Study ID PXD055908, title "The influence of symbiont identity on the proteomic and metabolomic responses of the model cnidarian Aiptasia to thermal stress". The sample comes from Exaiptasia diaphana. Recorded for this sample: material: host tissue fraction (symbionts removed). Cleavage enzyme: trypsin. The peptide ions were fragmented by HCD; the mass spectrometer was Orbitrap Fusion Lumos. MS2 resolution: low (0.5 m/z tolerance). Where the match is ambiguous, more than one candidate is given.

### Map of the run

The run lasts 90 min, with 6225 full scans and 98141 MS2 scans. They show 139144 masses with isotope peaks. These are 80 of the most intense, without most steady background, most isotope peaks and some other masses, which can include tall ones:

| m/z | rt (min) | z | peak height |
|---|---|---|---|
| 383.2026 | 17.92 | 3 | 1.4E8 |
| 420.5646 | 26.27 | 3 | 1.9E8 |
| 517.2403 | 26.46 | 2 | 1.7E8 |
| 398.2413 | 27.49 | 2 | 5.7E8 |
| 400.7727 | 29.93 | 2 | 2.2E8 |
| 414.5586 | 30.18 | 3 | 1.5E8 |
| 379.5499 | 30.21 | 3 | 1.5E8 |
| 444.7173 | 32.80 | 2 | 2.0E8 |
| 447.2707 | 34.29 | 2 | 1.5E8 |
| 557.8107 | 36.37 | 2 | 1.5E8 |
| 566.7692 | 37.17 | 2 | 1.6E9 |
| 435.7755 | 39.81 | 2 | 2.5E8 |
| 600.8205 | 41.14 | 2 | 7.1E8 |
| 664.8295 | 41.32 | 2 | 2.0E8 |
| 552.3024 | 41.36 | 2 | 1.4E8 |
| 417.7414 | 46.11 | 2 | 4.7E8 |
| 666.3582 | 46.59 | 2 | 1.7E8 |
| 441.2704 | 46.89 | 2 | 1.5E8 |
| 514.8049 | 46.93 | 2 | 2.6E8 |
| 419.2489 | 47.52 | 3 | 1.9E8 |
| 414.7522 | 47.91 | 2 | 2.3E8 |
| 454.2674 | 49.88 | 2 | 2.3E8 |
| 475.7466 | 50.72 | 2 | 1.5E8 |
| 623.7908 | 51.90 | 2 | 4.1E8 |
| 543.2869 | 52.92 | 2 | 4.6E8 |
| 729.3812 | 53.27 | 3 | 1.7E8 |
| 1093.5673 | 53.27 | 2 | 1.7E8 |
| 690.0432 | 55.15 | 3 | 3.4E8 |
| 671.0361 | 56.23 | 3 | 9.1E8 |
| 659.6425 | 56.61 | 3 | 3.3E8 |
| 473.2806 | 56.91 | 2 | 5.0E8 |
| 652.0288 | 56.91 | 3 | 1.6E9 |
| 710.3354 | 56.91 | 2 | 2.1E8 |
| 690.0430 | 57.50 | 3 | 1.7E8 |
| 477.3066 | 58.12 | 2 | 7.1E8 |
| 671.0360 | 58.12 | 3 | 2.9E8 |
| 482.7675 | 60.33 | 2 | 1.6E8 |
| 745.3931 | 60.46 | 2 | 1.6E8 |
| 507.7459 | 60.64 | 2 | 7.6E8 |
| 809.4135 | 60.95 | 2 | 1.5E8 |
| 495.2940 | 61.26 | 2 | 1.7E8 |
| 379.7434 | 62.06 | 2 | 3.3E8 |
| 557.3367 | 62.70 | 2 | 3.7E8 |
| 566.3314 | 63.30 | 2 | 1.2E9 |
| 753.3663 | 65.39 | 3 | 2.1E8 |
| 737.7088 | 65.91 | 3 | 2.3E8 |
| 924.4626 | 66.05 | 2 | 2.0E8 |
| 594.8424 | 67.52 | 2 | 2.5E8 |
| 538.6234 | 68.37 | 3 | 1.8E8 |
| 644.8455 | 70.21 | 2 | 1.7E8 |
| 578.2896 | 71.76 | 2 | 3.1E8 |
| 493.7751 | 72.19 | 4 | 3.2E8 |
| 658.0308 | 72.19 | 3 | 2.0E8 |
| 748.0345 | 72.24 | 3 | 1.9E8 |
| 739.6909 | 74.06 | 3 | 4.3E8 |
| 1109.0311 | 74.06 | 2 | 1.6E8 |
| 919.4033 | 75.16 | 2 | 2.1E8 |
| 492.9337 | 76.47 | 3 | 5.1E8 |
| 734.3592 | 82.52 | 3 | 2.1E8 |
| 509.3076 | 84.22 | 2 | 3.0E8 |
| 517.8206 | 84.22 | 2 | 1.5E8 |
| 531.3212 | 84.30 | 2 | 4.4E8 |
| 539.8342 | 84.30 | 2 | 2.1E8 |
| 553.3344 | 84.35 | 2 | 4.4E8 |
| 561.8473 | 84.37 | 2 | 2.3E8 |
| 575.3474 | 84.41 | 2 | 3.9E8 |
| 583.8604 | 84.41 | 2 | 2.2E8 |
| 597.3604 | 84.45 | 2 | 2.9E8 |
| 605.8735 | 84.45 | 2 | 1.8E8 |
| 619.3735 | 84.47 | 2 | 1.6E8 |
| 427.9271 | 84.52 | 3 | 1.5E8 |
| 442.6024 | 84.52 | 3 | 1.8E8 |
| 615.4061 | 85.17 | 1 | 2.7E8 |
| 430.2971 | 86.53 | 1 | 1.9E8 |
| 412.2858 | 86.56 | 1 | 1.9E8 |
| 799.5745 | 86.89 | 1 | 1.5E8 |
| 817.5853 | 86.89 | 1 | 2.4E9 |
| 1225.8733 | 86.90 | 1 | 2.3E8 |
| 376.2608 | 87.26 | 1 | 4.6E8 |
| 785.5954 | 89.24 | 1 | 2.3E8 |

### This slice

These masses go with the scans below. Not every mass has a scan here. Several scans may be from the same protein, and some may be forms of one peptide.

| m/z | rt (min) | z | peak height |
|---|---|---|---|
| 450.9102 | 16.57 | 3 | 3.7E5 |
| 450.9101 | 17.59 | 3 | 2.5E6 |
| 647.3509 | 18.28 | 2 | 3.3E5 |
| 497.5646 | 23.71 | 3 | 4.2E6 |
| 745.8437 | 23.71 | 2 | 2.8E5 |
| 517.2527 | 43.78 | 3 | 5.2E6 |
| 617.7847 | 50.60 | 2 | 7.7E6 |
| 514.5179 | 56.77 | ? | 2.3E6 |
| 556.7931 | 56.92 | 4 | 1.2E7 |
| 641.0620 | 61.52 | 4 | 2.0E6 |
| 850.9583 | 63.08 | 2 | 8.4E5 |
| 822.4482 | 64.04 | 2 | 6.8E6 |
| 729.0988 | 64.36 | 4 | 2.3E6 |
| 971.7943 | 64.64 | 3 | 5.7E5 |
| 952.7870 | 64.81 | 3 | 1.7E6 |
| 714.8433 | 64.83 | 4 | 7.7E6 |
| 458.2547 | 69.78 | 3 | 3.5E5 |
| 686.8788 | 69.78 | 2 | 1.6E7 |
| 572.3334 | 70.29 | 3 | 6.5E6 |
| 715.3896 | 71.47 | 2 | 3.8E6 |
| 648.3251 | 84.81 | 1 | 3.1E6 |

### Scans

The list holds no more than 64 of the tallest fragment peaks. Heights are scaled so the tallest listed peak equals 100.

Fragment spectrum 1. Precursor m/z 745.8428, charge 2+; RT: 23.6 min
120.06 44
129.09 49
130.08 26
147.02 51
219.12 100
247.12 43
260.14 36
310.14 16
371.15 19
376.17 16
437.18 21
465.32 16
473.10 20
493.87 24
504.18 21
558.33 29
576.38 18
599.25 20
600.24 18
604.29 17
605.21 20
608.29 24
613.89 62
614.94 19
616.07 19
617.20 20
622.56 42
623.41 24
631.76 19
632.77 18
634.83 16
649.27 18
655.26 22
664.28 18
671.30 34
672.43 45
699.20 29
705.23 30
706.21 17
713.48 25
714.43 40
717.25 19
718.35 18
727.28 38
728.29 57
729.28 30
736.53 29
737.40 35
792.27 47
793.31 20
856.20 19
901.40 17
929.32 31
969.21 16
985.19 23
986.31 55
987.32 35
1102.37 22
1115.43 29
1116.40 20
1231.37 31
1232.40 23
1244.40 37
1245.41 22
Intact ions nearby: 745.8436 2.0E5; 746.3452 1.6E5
Putative peptide: FVEEGHSNSDEIK (confident)
Marked peaks: 219.12 = a2+, 986.31 = y9+, 147.02 = y1+, 129.09 = y1-H2O+, 792.27 = y7+, 672.43 = y12++, 247.12 = b2+, 622.56 = y11++, 1244.40 = y11+, 260.14 = y2+, 929.32 = y8+, 1231.37 = b11+, 705.23 = y6+, 558.33 = y10++, 1115.43 = y10+, 699.20 = b6+, 493.87 = y9++, 1232.40 = b11+ isotope, 1245.41 = y11+ isotope, 1102.37 = b10+, 504.18 = y4+, 1116.40 = y10+ isotope, 793.31 = y7+ isotope, 371.15 = y3-H2O+, 706.21 = y6+ isotope, 465.32 = y8++, 376.17 = b3+

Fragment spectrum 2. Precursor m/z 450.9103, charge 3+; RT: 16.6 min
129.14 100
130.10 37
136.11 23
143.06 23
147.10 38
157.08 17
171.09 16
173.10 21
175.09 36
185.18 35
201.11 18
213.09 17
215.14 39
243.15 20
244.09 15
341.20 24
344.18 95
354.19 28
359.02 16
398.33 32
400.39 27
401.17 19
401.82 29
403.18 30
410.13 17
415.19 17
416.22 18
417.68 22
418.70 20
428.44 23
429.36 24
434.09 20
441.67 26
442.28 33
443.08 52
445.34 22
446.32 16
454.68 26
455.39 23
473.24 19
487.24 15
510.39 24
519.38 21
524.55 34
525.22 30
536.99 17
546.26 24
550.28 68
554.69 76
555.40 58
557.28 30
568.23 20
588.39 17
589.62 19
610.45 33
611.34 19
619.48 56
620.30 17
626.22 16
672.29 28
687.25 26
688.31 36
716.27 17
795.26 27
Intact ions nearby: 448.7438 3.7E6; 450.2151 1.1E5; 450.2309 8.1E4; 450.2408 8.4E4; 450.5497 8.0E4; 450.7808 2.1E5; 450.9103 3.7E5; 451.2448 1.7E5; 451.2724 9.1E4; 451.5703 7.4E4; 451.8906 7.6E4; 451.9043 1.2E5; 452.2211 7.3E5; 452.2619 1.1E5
Putative peptide: LEAEISNH[+57.0215]KPR (leaning)
Marked peaks: 554.69 = y9++, 619.48 = y10++, 443.08 = b4+, 215.14 = a2+, 175.09 = y1+, 398.33 = y6++, 400.39 = y3+, 795.26 = y6+, 454.68 = y7++, 519.38 = y8++, 243.15 = b2+, 157.08 = y1-H2O+

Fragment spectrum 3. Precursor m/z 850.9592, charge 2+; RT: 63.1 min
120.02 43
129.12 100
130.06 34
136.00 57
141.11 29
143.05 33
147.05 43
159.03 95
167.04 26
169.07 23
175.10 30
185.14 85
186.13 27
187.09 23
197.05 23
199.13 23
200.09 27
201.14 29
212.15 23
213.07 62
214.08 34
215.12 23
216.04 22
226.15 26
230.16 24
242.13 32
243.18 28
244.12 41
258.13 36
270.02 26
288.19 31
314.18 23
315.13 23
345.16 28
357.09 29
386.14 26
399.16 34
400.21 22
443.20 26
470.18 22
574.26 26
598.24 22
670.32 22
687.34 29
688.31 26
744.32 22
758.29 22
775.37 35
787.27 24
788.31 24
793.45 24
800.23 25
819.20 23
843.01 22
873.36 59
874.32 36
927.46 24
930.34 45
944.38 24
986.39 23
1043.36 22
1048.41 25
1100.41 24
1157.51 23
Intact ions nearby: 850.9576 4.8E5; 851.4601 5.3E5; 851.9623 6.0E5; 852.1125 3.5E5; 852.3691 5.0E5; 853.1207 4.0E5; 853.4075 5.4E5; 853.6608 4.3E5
Putative peptide: VLETTNLGEGLIE[+57.0215]QK (tentative) or VLE[+57.0215]TTNLGEGLIEQK (doubtful)
Marked peaks under the best match: 129.12 = y1-H2O+, 185.14 = a2+, 213.07 = b2+, 873.36 = y7+, 930.34 = y8+, 147.05 = y1+, 874.32 = y7+ isotope, 687.34 = y5+, 574.26 = y4+, 443.20 = b4+, 1157.51 = y10+, 314.18 = a3+, 670.32 = y5-NH3+, 1043.36 = y9+, 744.32 = y6+

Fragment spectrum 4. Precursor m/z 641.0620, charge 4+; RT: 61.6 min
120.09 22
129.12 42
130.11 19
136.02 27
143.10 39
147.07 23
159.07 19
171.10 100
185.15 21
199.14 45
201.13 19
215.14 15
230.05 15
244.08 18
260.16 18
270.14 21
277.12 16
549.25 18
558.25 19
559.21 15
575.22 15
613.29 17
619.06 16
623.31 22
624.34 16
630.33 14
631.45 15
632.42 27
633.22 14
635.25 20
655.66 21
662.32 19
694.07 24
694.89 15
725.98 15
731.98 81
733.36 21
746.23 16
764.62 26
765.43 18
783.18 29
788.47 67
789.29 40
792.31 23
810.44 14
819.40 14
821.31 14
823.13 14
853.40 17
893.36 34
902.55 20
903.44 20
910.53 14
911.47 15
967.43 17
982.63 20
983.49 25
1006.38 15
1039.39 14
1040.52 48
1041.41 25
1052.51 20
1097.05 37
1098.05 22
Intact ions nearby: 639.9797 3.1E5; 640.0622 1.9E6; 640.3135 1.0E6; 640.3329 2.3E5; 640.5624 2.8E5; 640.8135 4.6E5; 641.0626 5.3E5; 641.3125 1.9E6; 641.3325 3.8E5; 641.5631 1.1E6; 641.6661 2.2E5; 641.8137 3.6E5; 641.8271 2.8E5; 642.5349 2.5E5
Compared with scan 1, the neutral mass is about 1070.55 Da heavier. Shared peaks include that scan's y1+, y2+, y7+ and y10++.
Putative peptide: VVAVIDC[+57.0215]GEKFVEEGHSNSDEIK (confident)
Marked peaks: 171.10 = a2+, 731.98 = y19+++, 788.47 = b14++ or y21+++, 1040.52 = y18++, 199.14 = b2+, 129.12 = y1-H2O+, 1097.05 = y19++, 792.31 = y7+, 147.07 = y1+, 120.09 = imm. F, 270.14 = b3+, 558.25 = y10++, 260.16 = y2+, 746.23 = y13++, 911.47 = y8-H2O+

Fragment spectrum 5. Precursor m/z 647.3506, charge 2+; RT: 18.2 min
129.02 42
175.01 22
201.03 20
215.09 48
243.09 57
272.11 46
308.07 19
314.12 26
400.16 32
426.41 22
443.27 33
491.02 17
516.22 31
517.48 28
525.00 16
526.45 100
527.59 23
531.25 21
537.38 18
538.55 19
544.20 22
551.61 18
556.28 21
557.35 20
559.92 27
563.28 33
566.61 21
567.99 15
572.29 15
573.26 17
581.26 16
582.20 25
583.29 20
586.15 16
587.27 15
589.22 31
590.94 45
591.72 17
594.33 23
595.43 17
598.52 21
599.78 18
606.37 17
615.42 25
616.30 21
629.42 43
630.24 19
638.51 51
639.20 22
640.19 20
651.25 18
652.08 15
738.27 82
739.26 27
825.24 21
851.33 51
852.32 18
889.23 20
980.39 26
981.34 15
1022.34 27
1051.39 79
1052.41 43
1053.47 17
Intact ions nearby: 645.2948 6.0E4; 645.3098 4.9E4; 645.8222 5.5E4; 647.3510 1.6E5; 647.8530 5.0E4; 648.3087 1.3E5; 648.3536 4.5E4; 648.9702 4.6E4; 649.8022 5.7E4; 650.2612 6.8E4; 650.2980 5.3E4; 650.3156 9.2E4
Putative peptide: LEAEISNHKPR (confident)
Marked peaks: 526.45 = y9++, 738.27 = y6+, 1051.39 = y9+, 243.09 = b2+, 638.51 = parent-H2O++, 851.33 = y7+, 215.09 = a2+, 272.11 = y2+, 590.94 = y10++, 1052.41 = y9+ isotope, 443.27 = b4+, 400.16 = y3+, 1022.34 = b9+, 314.12 = b3+, 980.39 = y8+, 426.41 = y7++, 175.01 = y1+, 556.28 = b5+, 651.25 = y5+, 537.38 = y4+, 852.32 = y7+ isotope, 981.34 = y8+ isotope

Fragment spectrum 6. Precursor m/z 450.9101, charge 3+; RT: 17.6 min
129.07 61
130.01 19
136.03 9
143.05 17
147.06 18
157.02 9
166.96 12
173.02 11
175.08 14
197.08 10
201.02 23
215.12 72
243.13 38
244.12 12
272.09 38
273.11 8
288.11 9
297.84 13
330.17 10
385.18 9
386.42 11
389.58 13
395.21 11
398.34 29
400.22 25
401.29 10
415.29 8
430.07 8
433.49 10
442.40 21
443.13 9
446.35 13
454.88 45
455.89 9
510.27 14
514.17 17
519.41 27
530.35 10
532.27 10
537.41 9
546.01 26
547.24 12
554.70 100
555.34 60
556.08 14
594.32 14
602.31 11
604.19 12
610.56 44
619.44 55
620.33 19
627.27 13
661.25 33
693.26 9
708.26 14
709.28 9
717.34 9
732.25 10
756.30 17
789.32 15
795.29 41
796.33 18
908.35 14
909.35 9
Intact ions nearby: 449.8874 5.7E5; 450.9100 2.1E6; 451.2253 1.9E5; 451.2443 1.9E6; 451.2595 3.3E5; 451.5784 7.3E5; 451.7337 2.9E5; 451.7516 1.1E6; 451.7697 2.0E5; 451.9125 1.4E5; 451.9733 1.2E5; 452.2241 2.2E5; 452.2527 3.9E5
Relative to scan 5, the neutral mass is about 57.02 Da heavier. The peaks in common include that scan's b2+, b4+, y1+, y2+ and y3+. Shifted by that mass, divided by the ion's charge: scan 5's y4+ to 594.32, y5+ to 708.26, y6+ to 795.29, y7+ to 908.35, y7++ to 454.88.
Putative peptide: LEAEISNH[+57.0215]KPR (fairly confident)
Marked peaks: 554.70 = y9++, 215.12 = a2+, 619.44 = y10++, 454.88 = y7++, 795.29 = y6+, 272.09 = y2+, 243.13 = b2+, 398.34 = y6++, 519.41 = y8++, 400.22 = y3+, 796.33 = y6+ isotope, 708.26 = y5+, 594.32 = y4+, 908.35 = y7+, 175.08 = y1+, 909.35 = y7+ isotope, 443.13 = b4+, 157.02 = y1-H2O+

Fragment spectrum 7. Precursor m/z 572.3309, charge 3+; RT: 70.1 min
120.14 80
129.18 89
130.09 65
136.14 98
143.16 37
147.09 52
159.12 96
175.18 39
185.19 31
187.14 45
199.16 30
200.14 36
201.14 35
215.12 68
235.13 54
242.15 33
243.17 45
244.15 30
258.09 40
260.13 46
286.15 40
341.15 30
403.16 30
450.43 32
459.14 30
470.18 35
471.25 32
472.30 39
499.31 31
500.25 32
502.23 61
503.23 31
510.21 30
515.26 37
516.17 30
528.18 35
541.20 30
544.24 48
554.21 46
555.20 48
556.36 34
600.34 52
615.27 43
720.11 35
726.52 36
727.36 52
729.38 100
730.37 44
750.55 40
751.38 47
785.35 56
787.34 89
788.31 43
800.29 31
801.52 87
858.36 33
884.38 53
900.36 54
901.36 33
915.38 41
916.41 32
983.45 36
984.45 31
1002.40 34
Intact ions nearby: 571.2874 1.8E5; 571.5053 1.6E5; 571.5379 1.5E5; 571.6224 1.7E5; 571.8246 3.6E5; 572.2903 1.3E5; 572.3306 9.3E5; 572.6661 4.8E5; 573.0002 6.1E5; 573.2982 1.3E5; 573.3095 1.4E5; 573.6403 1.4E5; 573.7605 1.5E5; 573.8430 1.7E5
Putative peptide: ITKLEQSWEQLVIK (confident)
Marked peaks: 729.38 = y6+, 159.12 = imm. W, 801.52 = y13++, 215.12 = b2+, 502.23 = y8++, 785.35 = b13++, 600.34 = y5+, 147.09 = y1+, 751.38 = y12++, 260.13 = y2+, 187.14 = a2+, 730.37 = y6+ isotope, 915.38 = y7+, 472.30 = y4+, 242.15 = y2-H2O+, 341.15 = y3-H2O+

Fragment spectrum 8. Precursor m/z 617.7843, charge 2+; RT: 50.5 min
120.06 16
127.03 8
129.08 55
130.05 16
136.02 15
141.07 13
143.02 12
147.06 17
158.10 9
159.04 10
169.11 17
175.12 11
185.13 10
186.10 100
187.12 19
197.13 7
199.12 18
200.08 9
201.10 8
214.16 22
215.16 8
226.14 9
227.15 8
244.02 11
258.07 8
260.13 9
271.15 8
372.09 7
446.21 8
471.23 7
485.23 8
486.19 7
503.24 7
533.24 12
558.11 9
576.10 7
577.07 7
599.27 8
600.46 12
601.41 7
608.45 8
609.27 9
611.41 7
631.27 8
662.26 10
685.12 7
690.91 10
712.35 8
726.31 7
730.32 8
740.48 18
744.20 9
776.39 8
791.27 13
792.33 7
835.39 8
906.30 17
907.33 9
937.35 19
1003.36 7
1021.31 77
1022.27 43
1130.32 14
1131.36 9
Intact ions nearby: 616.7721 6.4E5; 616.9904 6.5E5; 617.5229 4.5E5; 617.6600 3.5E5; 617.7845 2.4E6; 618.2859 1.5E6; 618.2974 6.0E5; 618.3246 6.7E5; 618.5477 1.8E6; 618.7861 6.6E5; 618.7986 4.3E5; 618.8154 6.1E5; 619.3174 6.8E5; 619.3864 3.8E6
Putative peptide: NVDDEESWIK (confident)
Marked peaks: 186.10 = a2+, 1021.31 = y8+, 129.08 = y1-H2O+, 1022.27 = y8+ isotope, 214.16 = b2+, 906.30 = y7+, 147.06 = y1+, 791.27 = y6+, 533.24 = y4+, 662.26 = y5+, 159.04 = imm. W, 907.33 = y7+ isotope, 260.13 = y2+, 446.21 = y3+, 197.13 = b2-NH3+, 685.12 = b6-NH3+, 792.33 = y6+ isotope, 1003.36 = y8-H2O+

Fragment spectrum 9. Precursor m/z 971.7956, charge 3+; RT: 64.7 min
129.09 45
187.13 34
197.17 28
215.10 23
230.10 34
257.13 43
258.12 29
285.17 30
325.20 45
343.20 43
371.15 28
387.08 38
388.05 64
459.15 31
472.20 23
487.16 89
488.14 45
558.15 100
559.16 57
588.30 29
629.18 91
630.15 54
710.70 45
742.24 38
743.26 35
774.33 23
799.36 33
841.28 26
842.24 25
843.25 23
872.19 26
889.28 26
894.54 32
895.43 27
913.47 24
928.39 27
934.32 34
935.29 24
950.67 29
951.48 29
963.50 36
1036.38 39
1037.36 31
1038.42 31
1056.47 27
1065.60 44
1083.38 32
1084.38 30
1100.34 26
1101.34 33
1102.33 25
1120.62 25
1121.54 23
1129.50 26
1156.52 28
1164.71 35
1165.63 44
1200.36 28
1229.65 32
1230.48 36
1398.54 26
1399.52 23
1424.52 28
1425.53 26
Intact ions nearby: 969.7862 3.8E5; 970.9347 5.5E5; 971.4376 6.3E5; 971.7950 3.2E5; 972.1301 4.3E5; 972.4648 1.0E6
Putative peptide: unassigned

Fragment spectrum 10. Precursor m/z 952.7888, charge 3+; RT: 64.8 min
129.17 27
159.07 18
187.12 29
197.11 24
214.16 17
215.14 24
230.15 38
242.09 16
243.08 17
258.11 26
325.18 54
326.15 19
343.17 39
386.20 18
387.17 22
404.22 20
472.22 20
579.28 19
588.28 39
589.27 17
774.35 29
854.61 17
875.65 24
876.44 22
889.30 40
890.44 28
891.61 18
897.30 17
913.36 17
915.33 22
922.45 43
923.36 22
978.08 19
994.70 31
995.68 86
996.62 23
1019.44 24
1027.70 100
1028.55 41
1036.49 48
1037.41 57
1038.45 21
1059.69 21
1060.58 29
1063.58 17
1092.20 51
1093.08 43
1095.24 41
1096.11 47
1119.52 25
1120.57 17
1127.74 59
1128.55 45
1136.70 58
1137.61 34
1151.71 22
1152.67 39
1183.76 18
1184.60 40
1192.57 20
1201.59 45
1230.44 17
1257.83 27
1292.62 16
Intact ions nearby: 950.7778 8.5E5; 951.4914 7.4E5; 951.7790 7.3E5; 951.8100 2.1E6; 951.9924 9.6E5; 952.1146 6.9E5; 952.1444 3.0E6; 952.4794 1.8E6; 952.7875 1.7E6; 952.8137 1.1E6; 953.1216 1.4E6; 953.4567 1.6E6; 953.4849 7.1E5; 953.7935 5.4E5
Putative peptide: ITQLEAQTQHFAEEGHFDADALQEK (fairly confident)
Marked peaks: 1136.70 = y20++, 1037.41 = y18++, 325.18 = b3-H2O+, 1036.49 = y9+, 922.45 = y16++, 889.30 = y8+, 343.17 = b3+, 588.28 = y5+, 774.35 = y7+, 187.12 = a2+, 890.44 = y8+ isotope, 1257.83 = y22++, 258.11 = y2-H2O+, 197.11 = b2-H2O+, 215.14 = b2+, 1019.44 = y9-NH3+, 915.33 = y24+++, 387.17 = y3-NH3+, 404.22 = y3+, 386.20 = y3-H2O+, 1230.44 = y11+, 913.36 = y16-H2O++, 589.27 = y5+ isotope

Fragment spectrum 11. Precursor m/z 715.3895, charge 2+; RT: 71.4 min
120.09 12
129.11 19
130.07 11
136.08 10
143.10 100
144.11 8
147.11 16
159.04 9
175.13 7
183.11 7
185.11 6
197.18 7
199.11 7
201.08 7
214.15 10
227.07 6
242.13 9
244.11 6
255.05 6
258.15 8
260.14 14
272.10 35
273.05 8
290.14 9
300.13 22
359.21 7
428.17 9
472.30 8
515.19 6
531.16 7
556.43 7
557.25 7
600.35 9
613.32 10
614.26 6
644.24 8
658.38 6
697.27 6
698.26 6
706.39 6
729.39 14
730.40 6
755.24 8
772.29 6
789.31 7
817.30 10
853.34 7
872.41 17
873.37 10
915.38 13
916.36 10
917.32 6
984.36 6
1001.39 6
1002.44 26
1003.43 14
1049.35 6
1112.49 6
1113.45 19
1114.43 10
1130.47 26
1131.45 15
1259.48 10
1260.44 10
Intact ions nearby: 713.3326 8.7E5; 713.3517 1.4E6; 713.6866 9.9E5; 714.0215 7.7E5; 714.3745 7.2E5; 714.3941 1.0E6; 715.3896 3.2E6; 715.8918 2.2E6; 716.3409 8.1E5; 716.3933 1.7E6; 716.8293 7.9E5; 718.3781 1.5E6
Putative peptide: [+57.0215]-LEQSWEQLVIK (tentative) or LE[+57.0215]QSWEQLVIK (doubtful)
Marked peaks under the best match: 143.10 = a1+, 272.10 = a2+, 1130.47 = y9+, 1002.44 = y8+, 300.13 = b2+, 129.11 = y1-H2O+, 1113.45 = y9-NH3+, 147.11 = y1+, 1131.45 = y9+ isotope, 1003.43 = y8+ isotope, 260.14 = y2+, 729.39 = y6+, 915.38 = y7+, 1259.48 = y10+, 1114.43 = y9-NH3+ isotope, 159.04 = imm. W, 242.13 = y2-H2O+, 428.17 = b3+, 600.35 = y5+, 472.30 = y4+, 359.21 = y3+, 730.40 = y6+ isotope, 515.19 = b4+, 984.36 = y8-H2O+, 1112.49 = y9-H2O+, 706.39 = parent-H2O++

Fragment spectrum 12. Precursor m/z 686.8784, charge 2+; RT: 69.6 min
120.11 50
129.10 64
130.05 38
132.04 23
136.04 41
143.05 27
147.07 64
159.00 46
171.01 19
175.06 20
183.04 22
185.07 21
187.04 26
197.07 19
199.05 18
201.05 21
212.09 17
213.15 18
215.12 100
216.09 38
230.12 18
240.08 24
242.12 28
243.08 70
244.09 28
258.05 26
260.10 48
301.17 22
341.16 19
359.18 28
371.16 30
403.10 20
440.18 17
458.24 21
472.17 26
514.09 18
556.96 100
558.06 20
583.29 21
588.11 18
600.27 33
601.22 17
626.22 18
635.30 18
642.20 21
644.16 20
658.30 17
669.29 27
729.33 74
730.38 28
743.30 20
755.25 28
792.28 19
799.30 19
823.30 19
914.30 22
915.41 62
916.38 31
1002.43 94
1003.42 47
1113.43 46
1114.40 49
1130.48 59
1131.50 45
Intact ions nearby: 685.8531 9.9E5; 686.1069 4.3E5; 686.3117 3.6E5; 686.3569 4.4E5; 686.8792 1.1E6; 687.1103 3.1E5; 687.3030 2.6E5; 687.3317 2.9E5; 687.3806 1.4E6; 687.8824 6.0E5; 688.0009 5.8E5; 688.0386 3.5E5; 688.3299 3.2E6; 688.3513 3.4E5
Against scan 7, this peptide measures about 342.23 Da lighter. The peaks in common include scan 7's y1+, y2+, y4+, y5+, y6+ and y7+.
Putative peptide: LEQSWEQLVIK (confident)
Marked peaks: 215.12 = a2+, 1002.43 = y8+, 729.33 = y6+, 243.08 = b2+, 147.07 = y1+, 915.41 = y7+, 1130.48 = y9+, 260.10 = y2+, 1003.42 = y8+ isotope, 1113.43 = b9+, 159.00 = imm. W, 1131.50 = y9+ isotope, 600.27 = y5+, 916.38 = y7+ isotope, 371.16 = b3+, 730.38 = y6+ isotope, 755.25 = b6-H2O+, 242.12 = y2-H2O+, 359.18 = y3+, 472.17 = y4+, 458.24 = b4+ or y7++, 583.29 = y5-NH3+, 644.16 = b5+, 341.16 = y3-H2O+, 626.22 = b5-H2O+, 601.22 = y5+ isotope, 440.18 = b4-H2O+

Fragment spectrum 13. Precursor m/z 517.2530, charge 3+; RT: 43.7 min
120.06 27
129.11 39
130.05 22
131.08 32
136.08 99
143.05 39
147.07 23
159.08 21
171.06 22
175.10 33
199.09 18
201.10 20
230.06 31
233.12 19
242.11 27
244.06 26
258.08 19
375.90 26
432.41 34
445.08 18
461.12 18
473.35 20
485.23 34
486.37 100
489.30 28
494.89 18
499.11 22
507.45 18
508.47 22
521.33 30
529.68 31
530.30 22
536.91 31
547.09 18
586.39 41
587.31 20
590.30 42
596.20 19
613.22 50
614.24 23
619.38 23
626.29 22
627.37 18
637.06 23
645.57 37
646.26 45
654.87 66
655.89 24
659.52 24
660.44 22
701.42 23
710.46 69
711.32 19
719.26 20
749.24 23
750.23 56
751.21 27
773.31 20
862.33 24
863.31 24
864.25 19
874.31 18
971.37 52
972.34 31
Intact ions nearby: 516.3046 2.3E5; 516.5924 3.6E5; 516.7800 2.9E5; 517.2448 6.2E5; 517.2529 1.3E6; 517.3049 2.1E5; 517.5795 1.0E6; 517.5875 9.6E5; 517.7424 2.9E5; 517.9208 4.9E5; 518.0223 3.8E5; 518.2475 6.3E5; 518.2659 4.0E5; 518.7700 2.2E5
Putative peptide: LQESNDLHQFYR (confident)
Marked peaks: 136.08 = imm. Y, 654.87 = y10++, 750.23 = y5+, 613.22 = y4+, 590.30 = y9++, 485.23 = y3+, 432.41 = y6++, 175.10 = y1+, 751.21 = y5+ isotope, 120.06 = imm. F, 242.11 = b2+, 375.90 = y5++, 863.31 = y6+, 614.24 = y4+ isotope, 719.26 = y11++, 596.20 = y4-NH3+, 547.09 = y8++

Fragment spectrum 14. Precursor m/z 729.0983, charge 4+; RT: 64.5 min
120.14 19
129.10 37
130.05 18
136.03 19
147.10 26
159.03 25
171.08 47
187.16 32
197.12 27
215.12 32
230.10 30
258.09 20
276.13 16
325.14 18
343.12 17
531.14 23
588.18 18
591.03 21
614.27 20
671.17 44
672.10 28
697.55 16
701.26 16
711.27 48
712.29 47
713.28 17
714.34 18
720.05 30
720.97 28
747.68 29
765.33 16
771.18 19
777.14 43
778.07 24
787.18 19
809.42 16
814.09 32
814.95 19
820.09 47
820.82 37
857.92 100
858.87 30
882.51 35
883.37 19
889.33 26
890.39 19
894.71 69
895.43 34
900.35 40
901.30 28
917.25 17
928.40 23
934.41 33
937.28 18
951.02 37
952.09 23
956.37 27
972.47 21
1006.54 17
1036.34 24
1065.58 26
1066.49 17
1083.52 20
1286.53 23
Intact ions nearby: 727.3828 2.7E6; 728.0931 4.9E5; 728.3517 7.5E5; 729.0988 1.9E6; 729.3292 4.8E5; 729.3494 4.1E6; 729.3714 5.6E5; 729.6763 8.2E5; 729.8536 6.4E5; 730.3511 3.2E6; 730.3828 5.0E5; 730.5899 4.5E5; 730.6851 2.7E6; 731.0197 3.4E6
Putative peptide: ITQLEAQTQHFAEEGH[+57.0215]FDADALQEK (doubtful) or ITQLEAQTQHFAE[+57.0215]EGHFDADALQEK (doubtful) or ITQLEAQTQHFAEE[+57.0215]GHFDADALQEK (doubtful) or ITQLEAQTQH[+57.0215]FAEEGHFDADALQEK (doubtful)
Marked peaks under the best match: 857.92 = y22+++, 820.09 = y21+++, 777.14 = y20+++, 129.10 = y1-H2O+, 951.02 = y16++, 882.51 = y15++, 934.41 = y24+++, 215.12 = b2+, 187.16 = a2+, 814.09 = b14++, 197.12 = b2-H2O+, 1065.58 = y18++, 889.33 = y8+, 147.10 = y1+, 1036.34 = y9+, 1286.53 = y22++, 258.09 = y2-H2O+, 120.14 = imm. F, 325.14 = b3-H2O+, 588.18 = y5+, 714.34 = b18+++, 343.12 = b3+, 276.13 = y2+

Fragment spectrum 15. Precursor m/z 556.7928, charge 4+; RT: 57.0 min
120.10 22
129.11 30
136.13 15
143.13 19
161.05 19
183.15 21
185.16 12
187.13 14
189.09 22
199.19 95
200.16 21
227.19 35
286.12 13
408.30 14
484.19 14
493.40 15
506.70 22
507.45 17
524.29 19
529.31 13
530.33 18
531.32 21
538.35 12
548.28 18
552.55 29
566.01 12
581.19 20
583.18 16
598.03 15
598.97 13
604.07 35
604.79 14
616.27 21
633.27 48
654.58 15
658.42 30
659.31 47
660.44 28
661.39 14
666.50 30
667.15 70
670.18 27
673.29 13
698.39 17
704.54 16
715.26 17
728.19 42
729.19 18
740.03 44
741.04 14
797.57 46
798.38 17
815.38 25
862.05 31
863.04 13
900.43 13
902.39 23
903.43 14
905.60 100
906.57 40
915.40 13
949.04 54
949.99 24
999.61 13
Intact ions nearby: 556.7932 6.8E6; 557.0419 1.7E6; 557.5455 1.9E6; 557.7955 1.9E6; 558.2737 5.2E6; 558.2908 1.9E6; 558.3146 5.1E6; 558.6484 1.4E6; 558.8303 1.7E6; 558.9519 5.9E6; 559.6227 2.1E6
Putative peptide: LLTSSEDYGKDLSGVENLRK (confident)
Marked peaks: 905.60 = y16++, 199.19 = a2+, 949.04 = y17++, 633.27 = y17+++, 659.31 = y5+, 797.57 = y14++, 740.03 = y13++, 728.19 = b7-H2O+, 227.19 = b2+, 604.07 = y16+++, 862.05 = y15++, 658.42 = y12++, 129.11 = y1-H2O+, 552.55 = parent-H2O++++, 815.38 = y7+, 902.39 = y8+, 530.33 = y4+, 729.19 = b7-H2O+ isotope, 136.13 = imm. Y, 903.43 = y8+ isotope, 408.30 = y7++, 999.61 = y18++, 286.12 = y2-NH3+, 566.01 = y10++

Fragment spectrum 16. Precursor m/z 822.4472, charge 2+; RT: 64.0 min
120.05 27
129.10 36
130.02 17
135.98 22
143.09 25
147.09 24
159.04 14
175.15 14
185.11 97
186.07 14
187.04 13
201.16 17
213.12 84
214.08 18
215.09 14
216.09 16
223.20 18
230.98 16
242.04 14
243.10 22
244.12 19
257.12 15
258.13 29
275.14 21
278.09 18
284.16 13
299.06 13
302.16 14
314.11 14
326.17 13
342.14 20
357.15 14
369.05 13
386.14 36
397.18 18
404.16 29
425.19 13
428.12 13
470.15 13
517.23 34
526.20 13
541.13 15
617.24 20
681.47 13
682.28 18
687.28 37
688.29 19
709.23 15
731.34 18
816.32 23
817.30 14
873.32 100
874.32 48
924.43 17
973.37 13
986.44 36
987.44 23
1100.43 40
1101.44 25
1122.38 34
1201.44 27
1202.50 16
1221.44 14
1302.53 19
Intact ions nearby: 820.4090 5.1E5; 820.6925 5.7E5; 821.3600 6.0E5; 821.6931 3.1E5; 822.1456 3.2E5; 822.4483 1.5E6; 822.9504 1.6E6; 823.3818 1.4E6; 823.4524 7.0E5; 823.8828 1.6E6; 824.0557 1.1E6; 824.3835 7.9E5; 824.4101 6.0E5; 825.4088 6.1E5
Putative peptide: VLETTNLGEGLIEQK (confident)
Marked peaks: 873.32 = y8+, 185.11 = a2+, 213.12 = b2+, 874.32 = y8+ isotope, 1100.43 = y10+, 687.28 = y6+, 129.10 = y1-H2O+, 986.44 = y9+, 386.14 = y3-H2O+, 517.23 = y4+, 404.16 = y3+, 1201.44 = y11+, 1101.44 = y10+ isotope, 147.09 = y1+, 816.32 = y7+, 987.44 = y9+ isotope, 275.14 = y2+, 342.14 = b3+, 1302.53 = y12+, 688.29 = y6+ isotope, 1202.50 = y11+ isotope, 257.12 = y2-H2O+, 314.11 = a3+, 817.30 = y7+ isotope, 425.19 = b4-H2O+, 526.20 = b5-H2O+

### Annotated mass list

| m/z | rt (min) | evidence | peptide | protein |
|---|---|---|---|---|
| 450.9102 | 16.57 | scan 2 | LEAEISNH[+57.0215]KPR (uncertain) | Spectrin alpha chain (A0A913XIN2), if the peptide is right |
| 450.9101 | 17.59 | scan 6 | LEAEISNH[+57.0215]KPR | Spectrin alpha chain (A0A913XIN2) |
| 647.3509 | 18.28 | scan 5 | LEAEISNHKPR | Spectrin alpha chain (A0A913XIN2) |
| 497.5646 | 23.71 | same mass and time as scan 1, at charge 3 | FVEEGHSNSDEIK | Spectrin alpha chain (A0A913XIN2) |
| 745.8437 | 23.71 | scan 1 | FVEEGHSNSDEIK | Spectrin alpha chain (A0A913XIN2) |
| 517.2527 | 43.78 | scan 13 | LQESNDLHQFYR | Spectrin alpha chain (A0A913XIN2) |
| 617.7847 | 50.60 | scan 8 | NVDDEESWIK | Spectrin alpha chain (A0A913XIN2) |
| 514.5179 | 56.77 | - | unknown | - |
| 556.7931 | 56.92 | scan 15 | LLTSSEDYGKDLSGVENLRK | Spectrin alpha chain (A0A913XIN2) |
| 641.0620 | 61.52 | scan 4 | VVAVIDC[+57.0215]GEKFVEEGHSNSDEIK | Spectrin alpha chain (A0A913XIN2) |
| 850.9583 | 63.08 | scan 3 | VLETTNLGEGLIE[+57.0215]QK (uncertain) | Spectrin alpha chain (A0A913XIN2), if the peptide is right |
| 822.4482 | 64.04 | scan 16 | VLETTNLGEGLIEQK | Spectrin alpha chain (A0A913XIN2) |
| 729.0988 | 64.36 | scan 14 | ITQLEAQTQHFAEEGH[+57.0215]FDADALQEK (only a guess) | Spectrin alpha chain (A0A913XIN2), if the peptide is right |
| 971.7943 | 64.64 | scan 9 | unknown | - |
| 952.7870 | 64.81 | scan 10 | ITQLEAQTQHFAEEGHFDADALQEK | Spectrin alpha chain (A0A913XIN2) |
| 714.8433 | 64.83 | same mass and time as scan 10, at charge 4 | ITQLEAQTQHFAEEGHFDADALQEK | Spectrin alpha chain (A0A913XIN2) |
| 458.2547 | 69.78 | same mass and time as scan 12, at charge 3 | LEQSWEQLVIK | Spectrin alpha chain (A0A913XIN2) |
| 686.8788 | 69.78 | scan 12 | LEQSWEQLVIK | Spectrin alpha chain (A0A913XIN2) |
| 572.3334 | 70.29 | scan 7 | ITKLEQSWEQLVIK | Spectrin alpha chain (A0A913XIN2) |
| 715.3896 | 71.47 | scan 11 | [+57.0215]-LEQSWEQLVIK (only a guess) | Spectrin alpha chain (A0A913XIN2), if the peptide is right |
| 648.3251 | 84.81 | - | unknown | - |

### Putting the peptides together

- Scans 1, 4, 5, 6, 7, 8, 10, 12, 13, 15 and 16: 10 peptides of Spectrin alpha chain (A0A913XIN2). These scans cover residues 1552-1566, 1579-1592, 1660-1684, 1706-1727, 1731-1750 and 1755-1788 of its 2413 residues. Scans 2, 3, 11 and 14 may belong here too.